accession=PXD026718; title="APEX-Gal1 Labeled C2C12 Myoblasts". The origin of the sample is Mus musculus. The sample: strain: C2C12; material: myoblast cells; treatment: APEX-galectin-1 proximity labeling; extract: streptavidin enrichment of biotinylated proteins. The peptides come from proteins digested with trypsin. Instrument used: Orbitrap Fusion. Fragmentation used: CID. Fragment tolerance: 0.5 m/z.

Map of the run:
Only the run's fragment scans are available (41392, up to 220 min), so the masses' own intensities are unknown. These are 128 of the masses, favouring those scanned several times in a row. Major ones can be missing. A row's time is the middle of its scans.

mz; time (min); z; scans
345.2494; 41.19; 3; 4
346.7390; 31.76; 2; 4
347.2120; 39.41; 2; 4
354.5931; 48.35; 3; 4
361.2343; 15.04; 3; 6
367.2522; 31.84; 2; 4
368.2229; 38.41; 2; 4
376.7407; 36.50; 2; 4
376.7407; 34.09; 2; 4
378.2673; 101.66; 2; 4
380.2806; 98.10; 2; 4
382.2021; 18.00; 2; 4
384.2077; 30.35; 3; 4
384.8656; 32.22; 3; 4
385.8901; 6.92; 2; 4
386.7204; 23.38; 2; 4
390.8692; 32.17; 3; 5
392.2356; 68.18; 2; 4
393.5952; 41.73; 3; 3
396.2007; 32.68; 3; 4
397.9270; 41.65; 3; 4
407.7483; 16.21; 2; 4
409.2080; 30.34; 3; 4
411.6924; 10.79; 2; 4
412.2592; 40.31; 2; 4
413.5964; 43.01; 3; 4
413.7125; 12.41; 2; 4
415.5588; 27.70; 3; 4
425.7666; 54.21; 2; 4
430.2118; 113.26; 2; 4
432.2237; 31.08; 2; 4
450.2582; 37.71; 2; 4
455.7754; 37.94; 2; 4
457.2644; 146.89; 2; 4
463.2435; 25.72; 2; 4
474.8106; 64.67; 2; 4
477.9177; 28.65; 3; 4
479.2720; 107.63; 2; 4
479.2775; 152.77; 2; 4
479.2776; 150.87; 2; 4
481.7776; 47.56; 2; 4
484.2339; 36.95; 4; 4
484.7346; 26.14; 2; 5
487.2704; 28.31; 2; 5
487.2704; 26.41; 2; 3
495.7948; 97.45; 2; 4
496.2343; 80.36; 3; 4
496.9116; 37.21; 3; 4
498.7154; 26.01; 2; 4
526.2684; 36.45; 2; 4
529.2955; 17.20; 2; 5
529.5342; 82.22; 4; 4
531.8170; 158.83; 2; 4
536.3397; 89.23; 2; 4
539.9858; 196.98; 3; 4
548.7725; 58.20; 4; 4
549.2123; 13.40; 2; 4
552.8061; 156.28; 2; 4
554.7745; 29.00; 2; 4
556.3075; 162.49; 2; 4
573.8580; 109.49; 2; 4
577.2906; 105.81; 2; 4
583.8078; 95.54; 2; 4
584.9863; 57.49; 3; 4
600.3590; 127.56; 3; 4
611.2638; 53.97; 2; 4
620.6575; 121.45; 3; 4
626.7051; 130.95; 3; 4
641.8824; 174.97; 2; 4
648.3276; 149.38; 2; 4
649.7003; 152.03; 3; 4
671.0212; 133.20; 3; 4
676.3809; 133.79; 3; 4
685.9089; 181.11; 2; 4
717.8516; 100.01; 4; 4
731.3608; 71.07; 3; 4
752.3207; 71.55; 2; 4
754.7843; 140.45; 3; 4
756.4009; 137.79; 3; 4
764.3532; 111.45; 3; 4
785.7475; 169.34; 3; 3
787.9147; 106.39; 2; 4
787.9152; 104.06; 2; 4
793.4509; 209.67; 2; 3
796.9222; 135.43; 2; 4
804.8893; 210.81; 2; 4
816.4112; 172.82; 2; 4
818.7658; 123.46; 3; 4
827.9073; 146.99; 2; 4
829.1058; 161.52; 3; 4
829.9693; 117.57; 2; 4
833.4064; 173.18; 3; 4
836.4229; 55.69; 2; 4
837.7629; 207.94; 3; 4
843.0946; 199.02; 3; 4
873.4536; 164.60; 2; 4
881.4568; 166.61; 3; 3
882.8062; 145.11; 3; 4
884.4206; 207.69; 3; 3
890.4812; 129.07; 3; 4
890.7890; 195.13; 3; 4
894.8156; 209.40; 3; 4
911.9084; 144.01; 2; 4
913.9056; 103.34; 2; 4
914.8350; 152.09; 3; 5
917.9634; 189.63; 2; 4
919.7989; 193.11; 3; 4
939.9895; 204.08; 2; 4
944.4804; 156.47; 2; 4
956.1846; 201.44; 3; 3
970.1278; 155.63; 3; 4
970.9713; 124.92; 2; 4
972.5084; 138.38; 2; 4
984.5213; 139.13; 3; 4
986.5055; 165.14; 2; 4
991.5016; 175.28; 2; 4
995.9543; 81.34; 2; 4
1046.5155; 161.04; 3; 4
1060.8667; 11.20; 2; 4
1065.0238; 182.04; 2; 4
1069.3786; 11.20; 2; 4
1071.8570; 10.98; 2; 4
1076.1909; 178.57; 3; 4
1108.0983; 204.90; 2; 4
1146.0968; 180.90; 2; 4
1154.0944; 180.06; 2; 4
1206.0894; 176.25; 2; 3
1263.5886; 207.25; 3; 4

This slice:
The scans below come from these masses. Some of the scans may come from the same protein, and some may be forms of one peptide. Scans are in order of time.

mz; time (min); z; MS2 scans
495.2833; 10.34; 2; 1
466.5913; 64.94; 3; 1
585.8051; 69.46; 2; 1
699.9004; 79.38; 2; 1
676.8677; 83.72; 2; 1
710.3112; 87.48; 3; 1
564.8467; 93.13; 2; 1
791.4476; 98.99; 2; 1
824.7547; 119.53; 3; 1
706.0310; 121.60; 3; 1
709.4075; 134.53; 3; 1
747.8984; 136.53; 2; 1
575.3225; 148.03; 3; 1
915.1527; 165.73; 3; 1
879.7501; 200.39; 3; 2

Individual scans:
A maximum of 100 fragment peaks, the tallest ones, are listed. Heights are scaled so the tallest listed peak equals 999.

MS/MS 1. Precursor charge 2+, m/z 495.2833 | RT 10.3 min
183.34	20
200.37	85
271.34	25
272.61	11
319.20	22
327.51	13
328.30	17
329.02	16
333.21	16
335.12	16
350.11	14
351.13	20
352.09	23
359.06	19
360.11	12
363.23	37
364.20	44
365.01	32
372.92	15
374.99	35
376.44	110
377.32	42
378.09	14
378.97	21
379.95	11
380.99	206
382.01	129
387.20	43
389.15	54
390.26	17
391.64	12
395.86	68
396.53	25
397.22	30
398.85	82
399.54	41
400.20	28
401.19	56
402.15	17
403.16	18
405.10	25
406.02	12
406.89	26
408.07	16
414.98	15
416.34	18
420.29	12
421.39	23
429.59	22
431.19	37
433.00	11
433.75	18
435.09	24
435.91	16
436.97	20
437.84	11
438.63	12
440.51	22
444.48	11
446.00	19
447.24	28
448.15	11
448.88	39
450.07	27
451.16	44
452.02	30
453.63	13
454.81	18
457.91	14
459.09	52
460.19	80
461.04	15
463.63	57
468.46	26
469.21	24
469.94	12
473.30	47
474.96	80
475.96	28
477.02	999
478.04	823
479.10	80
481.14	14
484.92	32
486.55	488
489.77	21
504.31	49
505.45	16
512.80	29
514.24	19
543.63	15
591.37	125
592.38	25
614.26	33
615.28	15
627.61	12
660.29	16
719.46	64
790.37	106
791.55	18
What each peak is: 376.44 y1 +K[TMT6plex], 504.31 y2 +Q, 591.37 y3 +S, 719.46 y4 +Q, 790.37 y5 +A, 200.37 b2 +AQ, 614.26 b6, 486.55 precursor-H2O++, 505.45 y2 M+1, 592.38 y3 M+1, 615.28 b6 M+1, 791.55 y5 M+1
Likeliest peptide: AQAQSQK[TMT6plex]
How sure: near certain

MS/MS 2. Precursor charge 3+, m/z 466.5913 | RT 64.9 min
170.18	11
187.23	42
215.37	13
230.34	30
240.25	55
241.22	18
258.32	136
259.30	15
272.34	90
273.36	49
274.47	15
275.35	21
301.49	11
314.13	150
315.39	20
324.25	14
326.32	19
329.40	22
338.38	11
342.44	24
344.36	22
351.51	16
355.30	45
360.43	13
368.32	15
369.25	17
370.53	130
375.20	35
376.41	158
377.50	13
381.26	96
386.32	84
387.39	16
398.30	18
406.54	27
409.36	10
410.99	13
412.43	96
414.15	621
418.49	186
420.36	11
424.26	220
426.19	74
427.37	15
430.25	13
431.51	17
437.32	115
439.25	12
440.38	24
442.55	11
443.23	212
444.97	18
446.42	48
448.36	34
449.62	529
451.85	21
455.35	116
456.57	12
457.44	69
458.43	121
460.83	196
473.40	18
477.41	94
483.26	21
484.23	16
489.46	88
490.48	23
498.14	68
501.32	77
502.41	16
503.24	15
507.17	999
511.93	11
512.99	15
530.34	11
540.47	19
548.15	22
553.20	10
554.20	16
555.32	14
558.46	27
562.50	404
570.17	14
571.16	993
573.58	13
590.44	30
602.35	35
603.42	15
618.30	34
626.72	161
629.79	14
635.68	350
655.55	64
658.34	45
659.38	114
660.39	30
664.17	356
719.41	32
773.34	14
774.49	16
What each peak is: 376.41 y1 +K[TMT6plex], 489.46 y2 +L, 626.72 y3 +H, 314.13 y3++, 507.17 y7++, 571.16 y8++ +Q, 381.26 y8+++, 258.32 b2 +[Acetyl]-TN, 386.32 b3 +Q, 602.35 b5 +ES, 455.35 b8++ +AVH, 240.25 b2-H2O, 230.34 a2, 460.83 precursor-H2O+++, 377.50 y1 M+1, 387.39 b3 M+1, 490.48 y2 M+1, 603.42 b5 M+1
Likeliest peptide: [Acetyl]-TNQESAVHLK[TMT6plex]
How sure: very likely

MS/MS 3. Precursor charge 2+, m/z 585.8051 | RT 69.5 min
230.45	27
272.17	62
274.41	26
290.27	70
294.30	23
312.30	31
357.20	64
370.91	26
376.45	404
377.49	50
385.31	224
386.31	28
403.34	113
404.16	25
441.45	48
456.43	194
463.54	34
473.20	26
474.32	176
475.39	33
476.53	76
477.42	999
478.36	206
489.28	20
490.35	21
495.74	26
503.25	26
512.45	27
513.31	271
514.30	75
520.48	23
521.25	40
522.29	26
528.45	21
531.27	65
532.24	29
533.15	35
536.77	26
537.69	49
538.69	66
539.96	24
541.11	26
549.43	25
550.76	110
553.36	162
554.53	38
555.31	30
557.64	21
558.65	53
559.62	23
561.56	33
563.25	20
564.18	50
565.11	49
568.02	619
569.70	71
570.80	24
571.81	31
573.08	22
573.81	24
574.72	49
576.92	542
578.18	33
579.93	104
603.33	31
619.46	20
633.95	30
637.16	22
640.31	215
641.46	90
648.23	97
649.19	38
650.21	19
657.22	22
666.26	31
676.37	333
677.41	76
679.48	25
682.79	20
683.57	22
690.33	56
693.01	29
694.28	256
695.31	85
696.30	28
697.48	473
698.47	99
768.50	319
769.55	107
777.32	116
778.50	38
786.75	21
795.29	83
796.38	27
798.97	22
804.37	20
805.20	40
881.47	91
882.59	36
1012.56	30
What each peak is: 376.45 y1 +K[TMT6plex], 477.42 y2 +T, 640.31 y3 +Y, 697.48 y4 +G, 768.50 y5 +A, 881.47 y6 +I, 290.27 b2 +EC[Carbamidomethyl], 403.34 b3 +I, 474.32 b4 +A, 531.27 b5 +G, 694.28 b6 +Y, 795.29 b7 +T, 679.48 y4-H2O, 272.17 b2-H2O, 385.31 b3-H2O, 456.43 b4-H2O, 513.31 b5-H2O, 676.37 b6-H2O, 777.32 b7-H2O, 576.92 precursor-H2O++, 377.49 y1 M+1, 386.31 b3-H2O M+1, 404.16 b3 M+1, 475.39 b4 M+1, 478.36 y2 M+1, 514.30 b5-H2O M+1, 532.24 b5 M+1, 641.46 y3 M+1, 677.41 b6-H2O M+1, 695.31 b6 M+1, 698.47 y4 M+1, 769.55 y5 M+1, 778.50 b7-H2O M+1, 796.38 b7 M+1, 882.59 y6 M+1
Likeliest peptide: EC[Carbamidomethyl]IAGYTK[TMT6plex]
How sure: near certain

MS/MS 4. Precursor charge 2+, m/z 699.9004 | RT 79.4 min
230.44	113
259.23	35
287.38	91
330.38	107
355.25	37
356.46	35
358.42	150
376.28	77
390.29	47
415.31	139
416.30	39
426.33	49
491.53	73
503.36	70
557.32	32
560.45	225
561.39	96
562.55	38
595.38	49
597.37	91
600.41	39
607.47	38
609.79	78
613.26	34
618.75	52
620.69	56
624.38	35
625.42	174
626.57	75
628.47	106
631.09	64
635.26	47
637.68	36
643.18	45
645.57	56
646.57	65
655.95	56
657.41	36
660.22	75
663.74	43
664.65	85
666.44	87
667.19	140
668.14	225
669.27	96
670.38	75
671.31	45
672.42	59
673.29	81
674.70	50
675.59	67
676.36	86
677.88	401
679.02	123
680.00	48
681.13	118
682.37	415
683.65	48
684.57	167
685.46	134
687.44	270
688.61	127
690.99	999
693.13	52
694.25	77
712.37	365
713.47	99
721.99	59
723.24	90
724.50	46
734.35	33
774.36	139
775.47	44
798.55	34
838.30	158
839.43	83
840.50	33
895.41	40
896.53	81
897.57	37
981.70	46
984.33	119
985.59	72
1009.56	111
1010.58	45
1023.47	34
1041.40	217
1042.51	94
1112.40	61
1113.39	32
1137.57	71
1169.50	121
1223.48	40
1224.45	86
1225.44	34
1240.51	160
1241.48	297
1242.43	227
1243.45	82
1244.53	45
What each peak is: 390.29 y3 +QSR, 503.36 y4 +I, 687.44 y6 +PS, 774.36 y7 +S, 984.33 y9 +PL, 1041.40 y10 +G, 287.38 b1 +[TMT6plex]-G, 358.42 b2 +A, 415.31 b3 +G, 625.42 b5 +PL, 712.37 b6 +S, 896.53 b8 +PS, 1009.56 b9 +I, 1137.57 b10 +Q, 1023.47 y10-H2O, 607.47 b5-H2O, 259.23 a1, 330.38 a2, 597.37 a5, 690.99 precursor-H2O++, 416.30 b3 M+1, 626.57 b5 M+1, 688.61 y6 M+1, 713.47 b6 M+1, 775.47 y7 M+1, 897.57 b8 M+1, 1010.58 b9 M+1, 1042.51 y10 M+1
Likeliest peptide: [TMT6plex]-GAGPLSPSIQSR
How sure: near certain

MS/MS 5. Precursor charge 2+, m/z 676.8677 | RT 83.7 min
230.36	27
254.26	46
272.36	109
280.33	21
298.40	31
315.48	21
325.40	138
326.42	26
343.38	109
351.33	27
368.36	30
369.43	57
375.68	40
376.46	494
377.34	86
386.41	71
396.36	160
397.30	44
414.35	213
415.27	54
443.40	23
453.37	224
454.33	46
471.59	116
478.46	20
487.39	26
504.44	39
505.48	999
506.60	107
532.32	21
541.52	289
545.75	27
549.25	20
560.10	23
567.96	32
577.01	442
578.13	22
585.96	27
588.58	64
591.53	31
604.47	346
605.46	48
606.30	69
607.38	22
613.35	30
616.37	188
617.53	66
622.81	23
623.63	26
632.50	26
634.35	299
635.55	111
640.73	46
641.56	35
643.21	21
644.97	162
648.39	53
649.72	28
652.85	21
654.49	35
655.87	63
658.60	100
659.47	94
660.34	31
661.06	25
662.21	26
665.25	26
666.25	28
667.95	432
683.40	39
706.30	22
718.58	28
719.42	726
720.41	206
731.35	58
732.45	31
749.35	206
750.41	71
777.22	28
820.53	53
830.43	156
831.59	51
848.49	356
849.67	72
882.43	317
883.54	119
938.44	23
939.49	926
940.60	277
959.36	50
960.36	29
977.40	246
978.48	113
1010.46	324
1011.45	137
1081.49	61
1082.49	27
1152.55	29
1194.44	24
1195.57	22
What each peak is: 376.46 y1 +K[TMT6plex], 505.48 y2 +E, 604.47 y3 +V, 719.42 y4 +D, 882.43 y5 +Y, 939.49 y6 +G, 1010.46 y7 +A, 541.52 y8++ +A, 1152.55 y9 +A, 577.01 y9++, 272.36 b3 +SLA, 343.38 b4 +A, 414.35 b5 +A, 634.35 b7 +GY, 749.35 b8 +D, 848.49 b9 +V, 977.40 b10 +E, 487.39 y2-H2O, 254.26 b3-H2O, 325.40 b4-H2O, 396.36 b5-H2O, 453.37 b6-H2O, 616.37 b7-H2O, 731.35 b8-H2O, 830.43 b9-H2O, 667.95 precursor-H2O++, 377.34 y1 M+1, 397.30 b5-H2O M+1, 415.27 b5 M+1, 454.33 b6-H2O M+1, 506.60 y2 M+1, 605.46 y3 M+1, 617.53 b7-H2O M+1, 635.55 b7 M+1, 720.41 y4 M+1, 732.45 b8-H2O M+1, 750.41 b8 M+1, 831.59 b9-H2O M+1, 849.67 b9 M+1, 883.54 y5 M+1, 940.60 y6 M+1, 978.48 b10 M+1, 1011.45 y7 M+1
Likeliest peptide: SLAAAGYDVEK[TMT6plex]
How sure: near certain

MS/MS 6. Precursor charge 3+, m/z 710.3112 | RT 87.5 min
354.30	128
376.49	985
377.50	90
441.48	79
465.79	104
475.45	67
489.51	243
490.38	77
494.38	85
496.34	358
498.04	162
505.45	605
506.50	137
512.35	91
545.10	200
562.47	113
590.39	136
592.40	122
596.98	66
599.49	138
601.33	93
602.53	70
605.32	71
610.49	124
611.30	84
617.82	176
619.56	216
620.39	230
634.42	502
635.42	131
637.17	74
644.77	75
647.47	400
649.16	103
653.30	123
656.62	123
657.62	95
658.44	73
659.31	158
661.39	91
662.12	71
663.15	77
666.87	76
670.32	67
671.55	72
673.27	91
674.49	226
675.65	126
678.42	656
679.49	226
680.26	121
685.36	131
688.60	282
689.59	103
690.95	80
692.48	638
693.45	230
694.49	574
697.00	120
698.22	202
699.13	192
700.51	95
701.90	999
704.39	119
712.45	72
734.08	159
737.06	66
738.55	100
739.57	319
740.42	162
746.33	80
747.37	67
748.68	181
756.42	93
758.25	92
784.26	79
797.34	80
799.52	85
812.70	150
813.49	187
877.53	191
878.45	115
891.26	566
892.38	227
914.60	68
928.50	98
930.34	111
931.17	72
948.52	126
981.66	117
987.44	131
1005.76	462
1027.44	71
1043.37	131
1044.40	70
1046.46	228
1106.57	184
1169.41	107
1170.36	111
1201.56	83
What each peak is: 376.49 y1 +K[TMT6plex], 505.45 y2 +E, 634.42 y3 +E, 734.08 y10++, 928.50 y13++ +QC[Carbamidomethyl]T, 663.15 b6, 891.26 b8 +DI, 748.68 b13++, 877.53 b15++ +EE, 739.57 b13-H2O++, 562.47 b5 or y7++, 377.50 y1 M+1, 506.50 y2 M+1, 635.42 y3 M+1, 892.38 b8 M+1
Likeliest peptide: ESGQC[Carbamidomethyl]TDIDEC[Carbamidomethyl]SLEEK[TMT6plex]
How sure: near certain

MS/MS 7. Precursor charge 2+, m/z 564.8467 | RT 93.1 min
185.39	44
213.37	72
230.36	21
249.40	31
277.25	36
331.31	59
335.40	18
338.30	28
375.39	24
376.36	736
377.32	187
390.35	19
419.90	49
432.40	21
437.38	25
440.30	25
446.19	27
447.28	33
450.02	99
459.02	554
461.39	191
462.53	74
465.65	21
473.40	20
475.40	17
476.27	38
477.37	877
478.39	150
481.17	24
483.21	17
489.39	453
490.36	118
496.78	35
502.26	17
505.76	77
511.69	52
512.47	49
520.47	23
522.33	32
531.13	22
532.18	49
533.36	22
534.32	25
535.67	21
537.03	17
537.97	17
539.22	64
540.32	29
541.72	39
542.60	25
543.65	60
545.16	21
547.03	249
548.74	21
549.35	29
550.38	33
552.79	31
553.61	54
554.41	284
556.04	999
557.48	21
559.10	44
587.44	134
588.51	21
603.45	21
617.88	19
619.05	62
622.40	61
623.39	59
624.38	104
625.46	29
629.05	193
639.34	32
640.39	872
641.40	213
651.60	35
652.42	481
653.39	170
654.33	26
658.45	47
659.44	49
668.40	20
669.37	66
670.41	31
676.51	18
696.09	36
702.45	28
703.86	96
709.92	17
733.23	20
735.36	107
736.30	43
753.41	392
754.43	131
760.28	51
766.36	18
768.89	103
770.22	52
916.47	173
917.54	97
What each peak is: 376.36 y1 +K[TMT6plex], 477.37 y2 +T, 640.39 y3 +Y, 916.47 y5 +YL, 459.02 y5++, 489.39 b4, 652.42 b5 +Y, 622.40 y3-H2O, 450.02 y5-H2O++, 735.36 b6-H2O, 461.39 a4, 624.38 a5, 753.41 b6 or y4, 556.04 precursor-H2O++, 478.39 y2 M+1, 490.36 b4 M+1, 641.40 y3 M+1, 653.39 b5 M+1, 736.30 b6-H2O M+1, 917.54 y5 M+1
Likeliest peptide: IVYLYTK[TMT6plex]
How sure: very likely

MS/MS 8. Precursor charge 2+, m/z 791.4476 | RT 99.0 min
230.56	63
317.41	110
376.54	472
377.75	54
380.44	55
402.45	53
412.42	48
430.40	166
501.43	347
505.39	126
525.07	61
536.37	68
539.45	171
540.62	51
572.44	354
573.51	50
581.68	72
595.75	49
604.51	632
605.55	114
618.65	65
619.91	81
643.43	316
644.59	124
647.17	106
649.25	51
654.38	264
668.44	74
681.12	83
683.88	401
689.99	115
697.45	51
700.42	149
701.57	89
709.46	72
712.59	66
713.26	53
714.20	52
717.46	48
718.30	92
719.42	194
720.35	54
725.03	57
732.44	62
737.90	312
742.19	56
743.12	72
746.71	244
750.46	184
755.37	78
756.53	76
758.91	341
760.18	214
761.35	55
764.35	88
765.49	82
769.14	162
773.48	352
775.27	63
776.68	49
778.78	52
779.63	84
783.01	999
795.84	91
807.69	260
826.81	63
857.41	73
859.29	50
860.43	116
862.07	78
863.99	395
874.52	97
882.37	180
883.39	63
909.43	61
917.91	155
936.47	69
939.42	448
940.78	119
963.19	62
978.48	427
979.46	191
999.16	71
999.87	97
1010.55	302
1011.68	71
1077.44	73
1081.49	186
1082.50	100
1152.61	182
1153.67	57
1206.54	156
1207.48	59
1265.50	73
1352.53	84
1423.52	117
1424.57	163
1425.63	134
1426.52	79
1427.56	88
Against scan 5, this peptide measures about 229.16 Da heavier. Recurring here: scan 5's y1, y2, y3, y4, y5, y6, y7 and y9. Moved by the same mass: that scan's b3 to 501.43, b4 to 572.44, b5 to 643.43, b8 to 978.48, b9 to 1077.44.
What each peak is: 376.54 y1 +K[TMT6plex], 505.39 y2 +E, 604.51 y3 +V, 719.42 y4 +D, 882.37 y5 +Y, 939.42 y6 +G, 1010.55 y7 +A, 1081.49 y8 +A, 1152.61 y9 +A, 317.41 b1 +[TMT6plex]-S, 430.40 b2 +L, 501.43 b3 +A, 572.44 b4 +A, 643.43 b5 +A, 700.42 b6 +G, 978.48 b8 +YD, 1077.44 b9 +V, 1206.54 b10 +E, 412.42 b2-H2O, 402.45 a2, 573.51 b4 M+1, 605.55 y3 M+1, 644.59 b5 M+1, 701.57 b6 M+1, 720.35 y4 M+1, 883.39 y5 M+1, 979.46 b8 M+1, 1011.68 y7 M+1, 1082.50 y8 M+1, 1153.67 y9 M+1, 1207.48 b10 M+1
Likeliest peptide: [TMT6plex]-SLAAAGYDVEK[TMT6plex]
How sure: near certain

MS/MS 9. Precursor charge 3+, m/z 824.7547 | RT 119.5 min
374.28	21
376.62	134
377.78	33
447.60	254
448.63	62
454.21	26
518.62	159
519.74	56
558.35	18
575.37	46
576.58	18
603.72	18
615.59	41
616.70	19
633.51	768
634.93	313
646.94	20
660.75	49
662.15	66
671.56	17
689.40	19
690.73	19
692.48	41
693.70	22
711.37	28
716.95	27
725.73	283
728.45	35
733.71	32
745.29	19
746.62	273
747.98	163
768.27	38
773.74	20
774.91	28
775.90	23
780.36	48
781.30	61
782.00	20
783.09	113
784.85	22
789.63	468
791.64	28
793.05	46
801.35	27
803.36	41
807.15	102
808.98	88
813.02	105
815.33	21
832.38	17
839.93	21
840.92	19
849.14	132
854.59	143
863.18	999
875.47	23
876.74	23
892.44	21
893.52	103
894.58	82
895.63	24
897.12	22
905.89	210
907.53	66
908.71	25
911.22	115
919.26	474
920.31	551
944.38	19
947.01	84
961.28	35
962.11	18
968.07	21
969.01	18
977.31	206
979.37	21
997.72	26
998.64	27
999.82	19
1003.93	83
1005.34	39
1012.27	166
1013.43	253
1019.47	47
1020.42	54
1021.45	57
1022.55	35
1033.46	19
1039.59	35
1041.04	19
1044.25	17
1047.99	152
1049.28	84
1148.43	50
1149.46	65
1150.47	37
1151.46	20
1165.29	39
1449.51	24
What each peak is: 376.62 y1 +K[TMT6plex], 518.62 y3 +AA, 746.62 y5 +ID, 893.52 y6 +F, 789.63 y13++, 662.15 b11++, 920.31 b15++, 1013.43 b17++ +DA, 1049.28 b18++ +A, 615.59 y4-H2O, 447.60 y2 or y6++, 633.51 y4 or b10++, 377.78 y1 M+1, 519.74 y3 M+1, 616.70 y4-H2O M+1
Likeliest peptide: [TMT6plex]-GEHNIDALEGGEQFIDAAK[TMT6plex]
How sure: very likely

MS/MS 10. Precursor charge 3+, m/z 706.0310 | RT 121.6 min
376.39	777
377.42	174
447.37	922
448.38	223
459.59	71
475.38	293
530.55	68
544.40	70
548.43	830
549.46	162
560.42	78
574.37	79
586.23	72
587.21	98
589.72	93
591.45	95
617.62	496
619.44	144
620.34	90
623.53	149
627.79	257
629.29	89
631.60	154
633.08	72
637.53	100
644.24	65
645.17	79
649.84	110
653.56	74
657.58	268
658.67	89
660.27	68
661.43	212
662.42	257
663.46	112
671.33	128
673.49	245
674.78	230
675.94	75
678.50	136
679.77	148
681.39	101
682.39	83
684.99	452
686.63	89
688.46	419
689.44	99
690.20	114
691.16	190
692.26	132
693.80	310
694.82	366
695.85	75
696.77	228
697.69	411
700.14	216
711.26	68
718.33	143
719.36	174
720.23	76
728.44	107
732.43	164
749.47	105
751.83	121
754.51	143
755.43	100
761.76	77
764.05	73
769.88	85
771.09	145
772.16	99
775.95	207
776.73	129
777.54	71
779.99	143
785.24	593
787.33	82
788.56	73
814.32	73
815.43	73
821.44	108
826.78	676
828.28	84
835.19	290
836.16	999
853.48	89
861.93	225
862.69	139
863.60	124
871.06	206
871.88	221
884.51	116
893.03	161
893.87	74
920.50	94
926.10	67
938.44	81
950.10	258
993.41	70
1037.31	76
What each peak is: 376.39 y1 +K[TMT6plex], 447.37 y2 +A, 548.43 y3 +T, 661.43 y4 +L, 920.50 y7 +TTG, 637.53 y10++ +THD, 693.80 y11++ +L, 751.83 y12++ +D, 787.33 y13++ +A, 893.03 y15++ +DP, 544.40 b5, 728.44 b14++, 785.24 b15++ +L, 871.06 b17++ +TA, 377.42 y1 M+1, 448.38 y2 M+1, 549.46 y3 M+1
Likeliest peptide: MSLDPADLTHDTTGLTAK[TMT6plex]
How sure: near certain

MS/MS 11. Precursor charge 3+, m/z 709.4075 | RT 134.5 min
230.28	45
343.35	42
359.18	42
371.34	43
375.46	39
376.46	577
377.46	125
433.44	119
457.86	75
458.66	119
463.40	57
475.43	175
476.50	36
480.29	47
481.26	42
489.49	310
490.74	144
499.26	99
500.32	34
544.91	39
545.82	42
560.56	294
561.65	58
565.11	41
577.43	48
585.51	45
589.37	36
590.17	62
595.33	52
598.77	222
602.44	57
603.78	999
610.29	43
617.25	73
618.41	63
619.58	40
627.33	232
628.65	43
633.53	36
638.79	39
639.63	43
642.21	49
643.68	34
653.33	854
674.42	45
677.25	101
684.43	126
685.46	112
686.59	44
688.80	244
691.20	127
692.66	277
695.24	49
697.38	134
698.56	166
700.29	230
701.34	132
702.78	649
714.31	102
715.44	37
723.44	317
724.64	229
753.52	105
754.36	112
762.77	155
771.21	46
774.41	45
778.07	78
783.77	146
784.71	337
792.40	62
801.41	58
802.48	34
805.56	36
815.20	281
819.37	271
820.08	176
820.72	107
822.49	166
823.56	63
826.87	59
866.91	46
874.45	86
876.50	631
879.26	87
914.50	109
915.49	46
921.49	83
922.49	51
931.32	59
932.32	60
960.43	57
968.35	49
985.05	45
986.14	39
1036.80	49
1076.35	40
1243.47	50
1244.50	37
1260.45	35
What each peak is: 376.46 y1 +K[TMT6plex], 475.43 y2 +V, 603.78 y3 +Q, 598.77 y9++, 627.33 y10++ +G, 702.78 b7, 762.77 y13++ or b16++, 377.46 y1 M+1, 476.50 y2 M+1
Likeliest peptide: VLAFTAVGDGPPSPTIQVK[TMT6plex]
How sure: near certain

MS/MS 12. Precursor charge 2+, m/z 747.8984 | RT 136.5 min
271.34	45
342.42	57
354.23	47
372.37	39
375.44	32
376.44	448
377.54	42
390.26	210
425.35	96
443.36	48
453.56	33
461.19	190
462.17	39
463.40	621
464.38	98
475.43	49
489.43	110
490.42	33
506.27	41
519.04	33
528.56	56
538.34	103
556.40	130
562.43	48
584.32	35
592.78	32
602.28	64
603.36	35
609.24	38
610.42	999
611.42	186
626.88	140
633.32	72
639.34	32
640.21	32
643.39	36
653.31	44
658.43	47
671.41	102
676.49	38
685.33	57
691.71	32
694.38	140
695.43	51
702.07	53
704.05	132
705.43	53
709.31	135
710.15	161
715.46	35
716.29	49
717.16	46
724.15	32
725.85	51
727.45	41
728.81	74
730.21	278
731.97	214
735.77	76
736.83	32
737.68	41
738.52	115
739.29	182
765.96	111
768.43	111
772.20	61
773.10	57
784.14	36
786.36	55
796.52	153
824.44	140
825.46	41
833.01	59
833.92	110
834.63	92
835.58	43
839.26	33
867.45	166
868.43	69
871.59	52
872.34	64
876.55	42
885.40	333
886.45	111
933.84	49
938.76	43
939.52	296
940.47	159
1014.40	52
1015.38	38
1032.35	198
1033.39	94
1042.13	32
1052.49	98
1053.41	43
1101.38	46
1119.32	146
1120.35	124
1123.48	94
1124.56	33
What each peak is: 376.44 y1 +K[TMT6plex], 463.40 y2 +S, 610.42 y3 +F, 709.31 y4 +V, 824.44 y5 +D, 939.52 y6 +D, 1052.49 y7 +L, 1123.48 y8 +A, 626.88 y9++ +E, 443.36 b4, 556.40 b5 +L, 671.41 b6 +D, 786.36 b7 +D, 885.40 b8 +V, 1032.35 b9 +F, 1119.32 b10 +S, 354.23 b3-H2O, 425.35 b4-H2O, 538.34 b5-H2O, 653.31 b6-H2O, 768.43 b7-H2O, 867.45 b8-H2O, 1014.40 b9-H2O, 377.54 y1 M+1, 464.38 y2 M+1, 611.42 y3 M+1, 825.46 y5 M+1, 868.43 b8-H2O M+1, 886.45 b8 M+1, 940.47 y6 M+1, 1015.38 b9-H2O M+1, 1033.39 b9 M+1, 1053.41 y7 M+1, 1120.35 b10 M+1, 1124.56 y8 M+1
Likeliest peptide: ELEALDDVFSK[TMT6plex]
How sure: near certain

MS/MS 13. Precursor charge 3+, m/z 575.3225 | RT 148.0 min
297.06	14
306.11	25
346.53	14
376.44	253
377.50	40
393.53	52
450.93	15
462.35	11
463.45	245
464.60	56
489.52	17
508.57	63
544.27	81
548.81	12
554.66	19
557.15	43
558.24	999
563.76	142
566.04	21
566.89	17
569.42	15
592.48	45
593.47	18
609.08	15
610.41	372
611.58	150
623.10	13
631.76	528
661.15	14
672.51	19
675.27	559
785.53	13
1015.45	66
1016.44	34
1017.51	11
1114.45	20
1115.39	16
Against scan 12, this peptide measures about 229.16 Da heavier. Recurring here: that scan's y1, y2 and y3. Moved by the same mass: that scan's b5 to 785.53, b7 to 1015.45, b8 to 1114.45.
What each peak is: 376.44 y1 +K[TMT6plex], 463.45 y2 +S, 610.41 y3 +F, 306.11 y3++, 785.53 b5, 393.53 b5++, 1015.45 b7 +DD, 508.57 b7++, 1114.45 b8 +V, 558.24 b8++, 631.76 b9++ +F, 675.27 b10++ +S, 592.48 y3-H2O, 377.50 y1 M+1, 464.60 y2 M+1, 593.47 y3-H2O M+1, 611.58 y3 M+1, 1016.44 b7 M+1, 1115.39 b8 M+1
Likeliest peptide: [TMT6plex]-ELEALDDVFSK[TMT6plex]
How sure: near certain

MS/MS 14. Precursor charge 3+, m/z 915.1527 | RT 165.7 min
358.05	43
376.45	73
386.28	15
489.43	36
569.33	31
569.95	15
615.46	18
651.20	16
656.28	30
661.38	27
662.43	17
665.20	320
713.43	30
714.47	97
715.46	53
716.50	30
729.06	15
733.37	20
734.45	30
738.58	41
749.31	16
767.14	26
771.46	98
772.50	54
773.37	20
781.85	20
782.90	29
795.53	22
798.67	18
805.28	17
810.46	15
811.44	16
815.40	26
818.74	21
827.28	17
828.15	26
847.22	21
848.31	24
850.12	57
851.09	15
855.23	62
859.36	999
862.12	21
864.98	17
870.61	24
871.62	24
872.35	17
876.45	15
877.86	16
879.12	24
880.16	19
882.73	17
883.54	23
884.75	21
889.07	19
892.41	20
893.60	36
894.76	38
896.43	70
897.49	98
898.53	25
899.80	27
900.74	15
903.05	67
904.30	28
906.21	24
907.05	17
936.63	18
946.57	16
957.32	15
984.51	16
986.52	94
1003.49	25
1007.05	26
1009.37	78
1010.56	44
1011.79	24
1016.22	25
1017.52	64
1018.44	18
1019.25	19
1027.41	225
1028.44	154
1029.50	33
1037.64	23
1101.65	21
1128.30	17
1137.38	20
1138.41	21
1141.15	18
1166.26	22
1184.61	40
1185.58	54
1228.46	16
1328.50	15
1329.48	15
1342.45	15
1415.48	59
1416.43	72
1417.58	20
What each peak is: 489.43 y2 +LK[TMT6plex], 714.47 y4 +PQ, 771.46 y5 +G, 1017.52 y7 +DM, 665.20 y10++ +PTI, 738.58 y11++ +F, 767.14 y12++ +G, 859.36 y14++ +PS, 1101.65 y18++, 1166.26 y19++ +E, 1027.41 b9, 1184.61 b22++, 896.43 b8-H2O, 897.49 b8-NH3, 715.46 y4 M+1, 772.50 y5 M+1, 898.53 b8-NH3 M+1, 1018.44 y7 M+1, 1028.44 b9 M+1
Likeliest peptide: LSVLEEDQLPSGFPTIDMGPQLK[TMT6plex]
How sure: near certain

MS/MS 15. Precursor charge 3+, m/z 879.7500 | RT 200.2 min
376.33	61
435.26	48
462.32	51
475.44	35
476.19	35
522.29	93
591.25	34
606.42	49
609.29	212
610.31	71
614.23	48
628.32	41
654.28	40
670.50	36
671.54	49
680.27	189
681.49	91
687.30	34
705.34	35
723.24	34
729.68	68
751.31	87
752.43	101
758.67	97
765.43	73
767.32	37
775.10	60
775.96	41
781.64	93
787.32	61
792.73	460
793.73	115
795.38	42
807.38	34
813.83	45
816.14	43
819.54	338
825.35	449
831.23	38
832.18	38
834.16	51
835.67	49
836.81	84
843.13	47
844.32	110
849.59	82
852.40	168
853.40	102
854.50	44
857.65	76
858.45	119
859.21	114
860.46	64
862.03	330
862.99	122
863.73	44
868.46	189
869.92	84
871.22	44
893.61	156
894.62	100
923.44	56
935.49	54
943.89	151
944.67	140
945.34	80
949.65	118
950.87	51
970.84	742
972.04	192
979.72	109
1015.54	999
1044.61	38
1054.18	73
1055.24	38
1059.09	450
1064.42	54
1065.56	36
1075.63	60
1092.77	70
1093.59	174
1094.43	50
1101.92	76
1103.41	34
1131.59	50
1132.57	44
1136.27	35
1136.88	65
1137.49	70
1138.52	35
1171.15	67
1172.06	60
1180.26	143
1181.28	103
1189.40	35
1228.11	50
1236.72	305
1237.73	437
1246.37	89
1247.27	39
What each peak is: 435.26 y4, 522.29 y5 +S, 609.29 y6 +S, 680.27 y7 +A, 751.31 y8 +A, 852.40 y9 +T, 923.44 y10 +A, 765.43 b4, 949.65 b6 +AL, 792.73 b11++, 893.61 b13++ +MA, 943.89 b14++ +T, 979.72 b15++ +A, 970.84 b15-H2O++, 1180.26 b20-H2O++, 1236.72 b21-H2O++, 610.31 y6 M+1, 853.40 y9 M+1
Likeliest peptide: [TMT6plex]-LC[Carbamidomethyl]YVALDFENEMATAASSSSLE
How sure: very likely

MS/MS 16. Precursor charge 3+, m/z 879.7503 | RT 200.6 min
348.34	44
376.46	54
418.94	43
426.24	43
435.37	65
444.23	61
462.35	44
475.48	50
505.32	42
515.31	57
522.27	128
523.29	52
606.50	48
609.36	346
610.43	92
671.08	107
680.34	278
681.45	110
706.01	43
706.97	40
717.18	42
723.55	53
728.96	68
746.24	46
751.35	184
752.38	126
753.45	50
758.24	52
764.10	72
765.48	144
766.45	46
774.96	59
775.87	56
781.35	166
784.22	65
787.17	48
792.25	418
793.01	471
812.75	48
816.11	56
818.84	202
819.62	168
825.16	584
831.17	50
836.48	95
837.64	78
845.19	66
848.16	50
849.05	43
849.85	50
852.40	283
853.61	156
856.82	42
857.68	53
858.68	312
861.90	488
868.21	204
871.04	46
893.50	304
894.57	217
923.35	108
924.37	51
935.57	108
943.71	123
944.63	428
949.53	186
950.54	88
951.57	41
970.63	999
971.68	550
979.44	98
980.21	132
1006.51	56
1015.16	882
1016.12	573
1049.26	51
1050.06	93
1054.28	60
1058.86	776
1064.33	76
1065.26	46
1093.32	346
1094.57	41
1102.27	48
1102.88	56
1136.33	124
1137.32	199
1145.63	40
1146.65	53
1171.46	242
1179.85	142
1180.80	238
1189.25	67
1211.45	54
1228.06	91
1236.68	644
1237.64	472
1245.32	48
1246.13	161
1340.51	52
Same precursor as scan 15 and at about the same time. The peaks in common include that scan's b13++, b15++, y5, y6, y7, y8, y9 and y10.
What each peak is: 348.34 y3 +SLE, 522.27 y5 +SS, 609.36 y6 +S, 680.34 y7 +A, 751.35 y8 +A, 852.40 y9 +T, 923.35 y10 +A, 765.48 b4, 836.48 b5 +A, 949.53 b6 +L, 671.08 b9++ +DFE, 792.25 b11++ +NE, 893.50 b13++ +MA, 979.44 b15++ +TA, 1015.16 b16++ +A, 1058.86 b17++ +S, 1145.63 b19++ +SS, 970.63 b15-H2O++, 1093.32 b18-H2O++, 1236.68 b21-H2O++, 523.29 y5 M+1, 610.43 y6 M+1, 681.45 y7 M+1, 766.45 b4 M+1, 924.37 y10 M+1, 950.54 b6 M+1
Likeliest peptide: [TMT6plex]-LC[Carbamidomethyl]YVALDFENEMATAASSSSLE
How sure: very likely

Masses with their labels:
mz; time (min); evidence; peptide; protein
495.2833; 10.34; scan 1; AQAQSQK[TMT6plex]; Rpl34 (or a close relative)
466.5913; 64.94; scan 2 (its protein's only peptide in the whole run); [Acetyl]-TNQESAVHLK[TMT6plex]; Nt5c3a (rests on one peptide)
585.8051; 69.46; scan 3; EC[Carbamidomethyl]IAGYTK[TMT6plex]; Creld2
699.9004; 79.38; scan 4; [TMT6plex]-GAGPLSPSIQSR; Ptprf
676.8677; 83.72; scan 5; SLAAAGYDVEK[TMT6plex]; H1-1
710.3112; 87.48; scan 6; ESGQC[Carbamidomethyl]TDIDEC[Carbamidomethyl]SLEEK[TMT6plex]; Creld2
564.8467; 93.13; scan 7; IVYLYTK[TMT6plex]; Rpl34
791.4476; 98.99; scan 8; [TMT6plex]-SLAAAGYDVEK[TMT6plex]; H1-1
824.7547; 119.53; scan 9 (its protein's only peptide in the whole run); [TMT6plex]-GEHNIDALEGGEQFIDAAK[TMT6plex]; Prss3b (rests on one peptide)
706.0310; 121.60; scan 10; MSLDPADLTHDTTGLTAK[TMT6plex]; Nenf
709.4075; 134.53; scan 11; VLAFTAVGDGPPSPTIQVK[TMT6plex]; Ptprf
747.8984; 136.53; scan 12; ELEALDDVFSK[TMT6plex]; Nenf
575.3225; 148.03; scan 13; [TMT6plex]-ELEALDDVFSK[TMT6plex]; Nenf
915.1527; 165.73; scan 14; LSVLEEDQLPSGFPTIDMGPQLK[TMT6plex]; Ptprf
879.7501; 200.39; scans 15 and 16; [TMT6plex]-LC[Carbamidomethyl]YVALDFENEMATAASSSSLE; Acta2 (or a close relative)

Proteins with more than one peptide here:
- Scans 1 and 7: 2 peptides of Large ribosomal subunit protein eL34 (Rpl34, Q9D1R9). These scans cover residues 30-36 and 109-115 of its 117 residues. 1 of the peptides could also come from a close relative.
- Scans 3 and 6: 2 peptides of Protein disulfide isomerase Creld2 (Creld2, Q9CYA0). These scans cover residues 274-297 of its 350 residues.
- Scans 4, 11 and 14: 3 peptides of Receptor-type tyrosine-protein phosphatase F (Ptprf, A2A8L5). These scans cover residues 122-144, 488-506 and 986-997 of its 1898 residues.
- Scans 10, 12 and 13: 2 peptides of Neudesin (Nenf, Q9CQ45). These scans cover residues 102-130 of its 171 residues.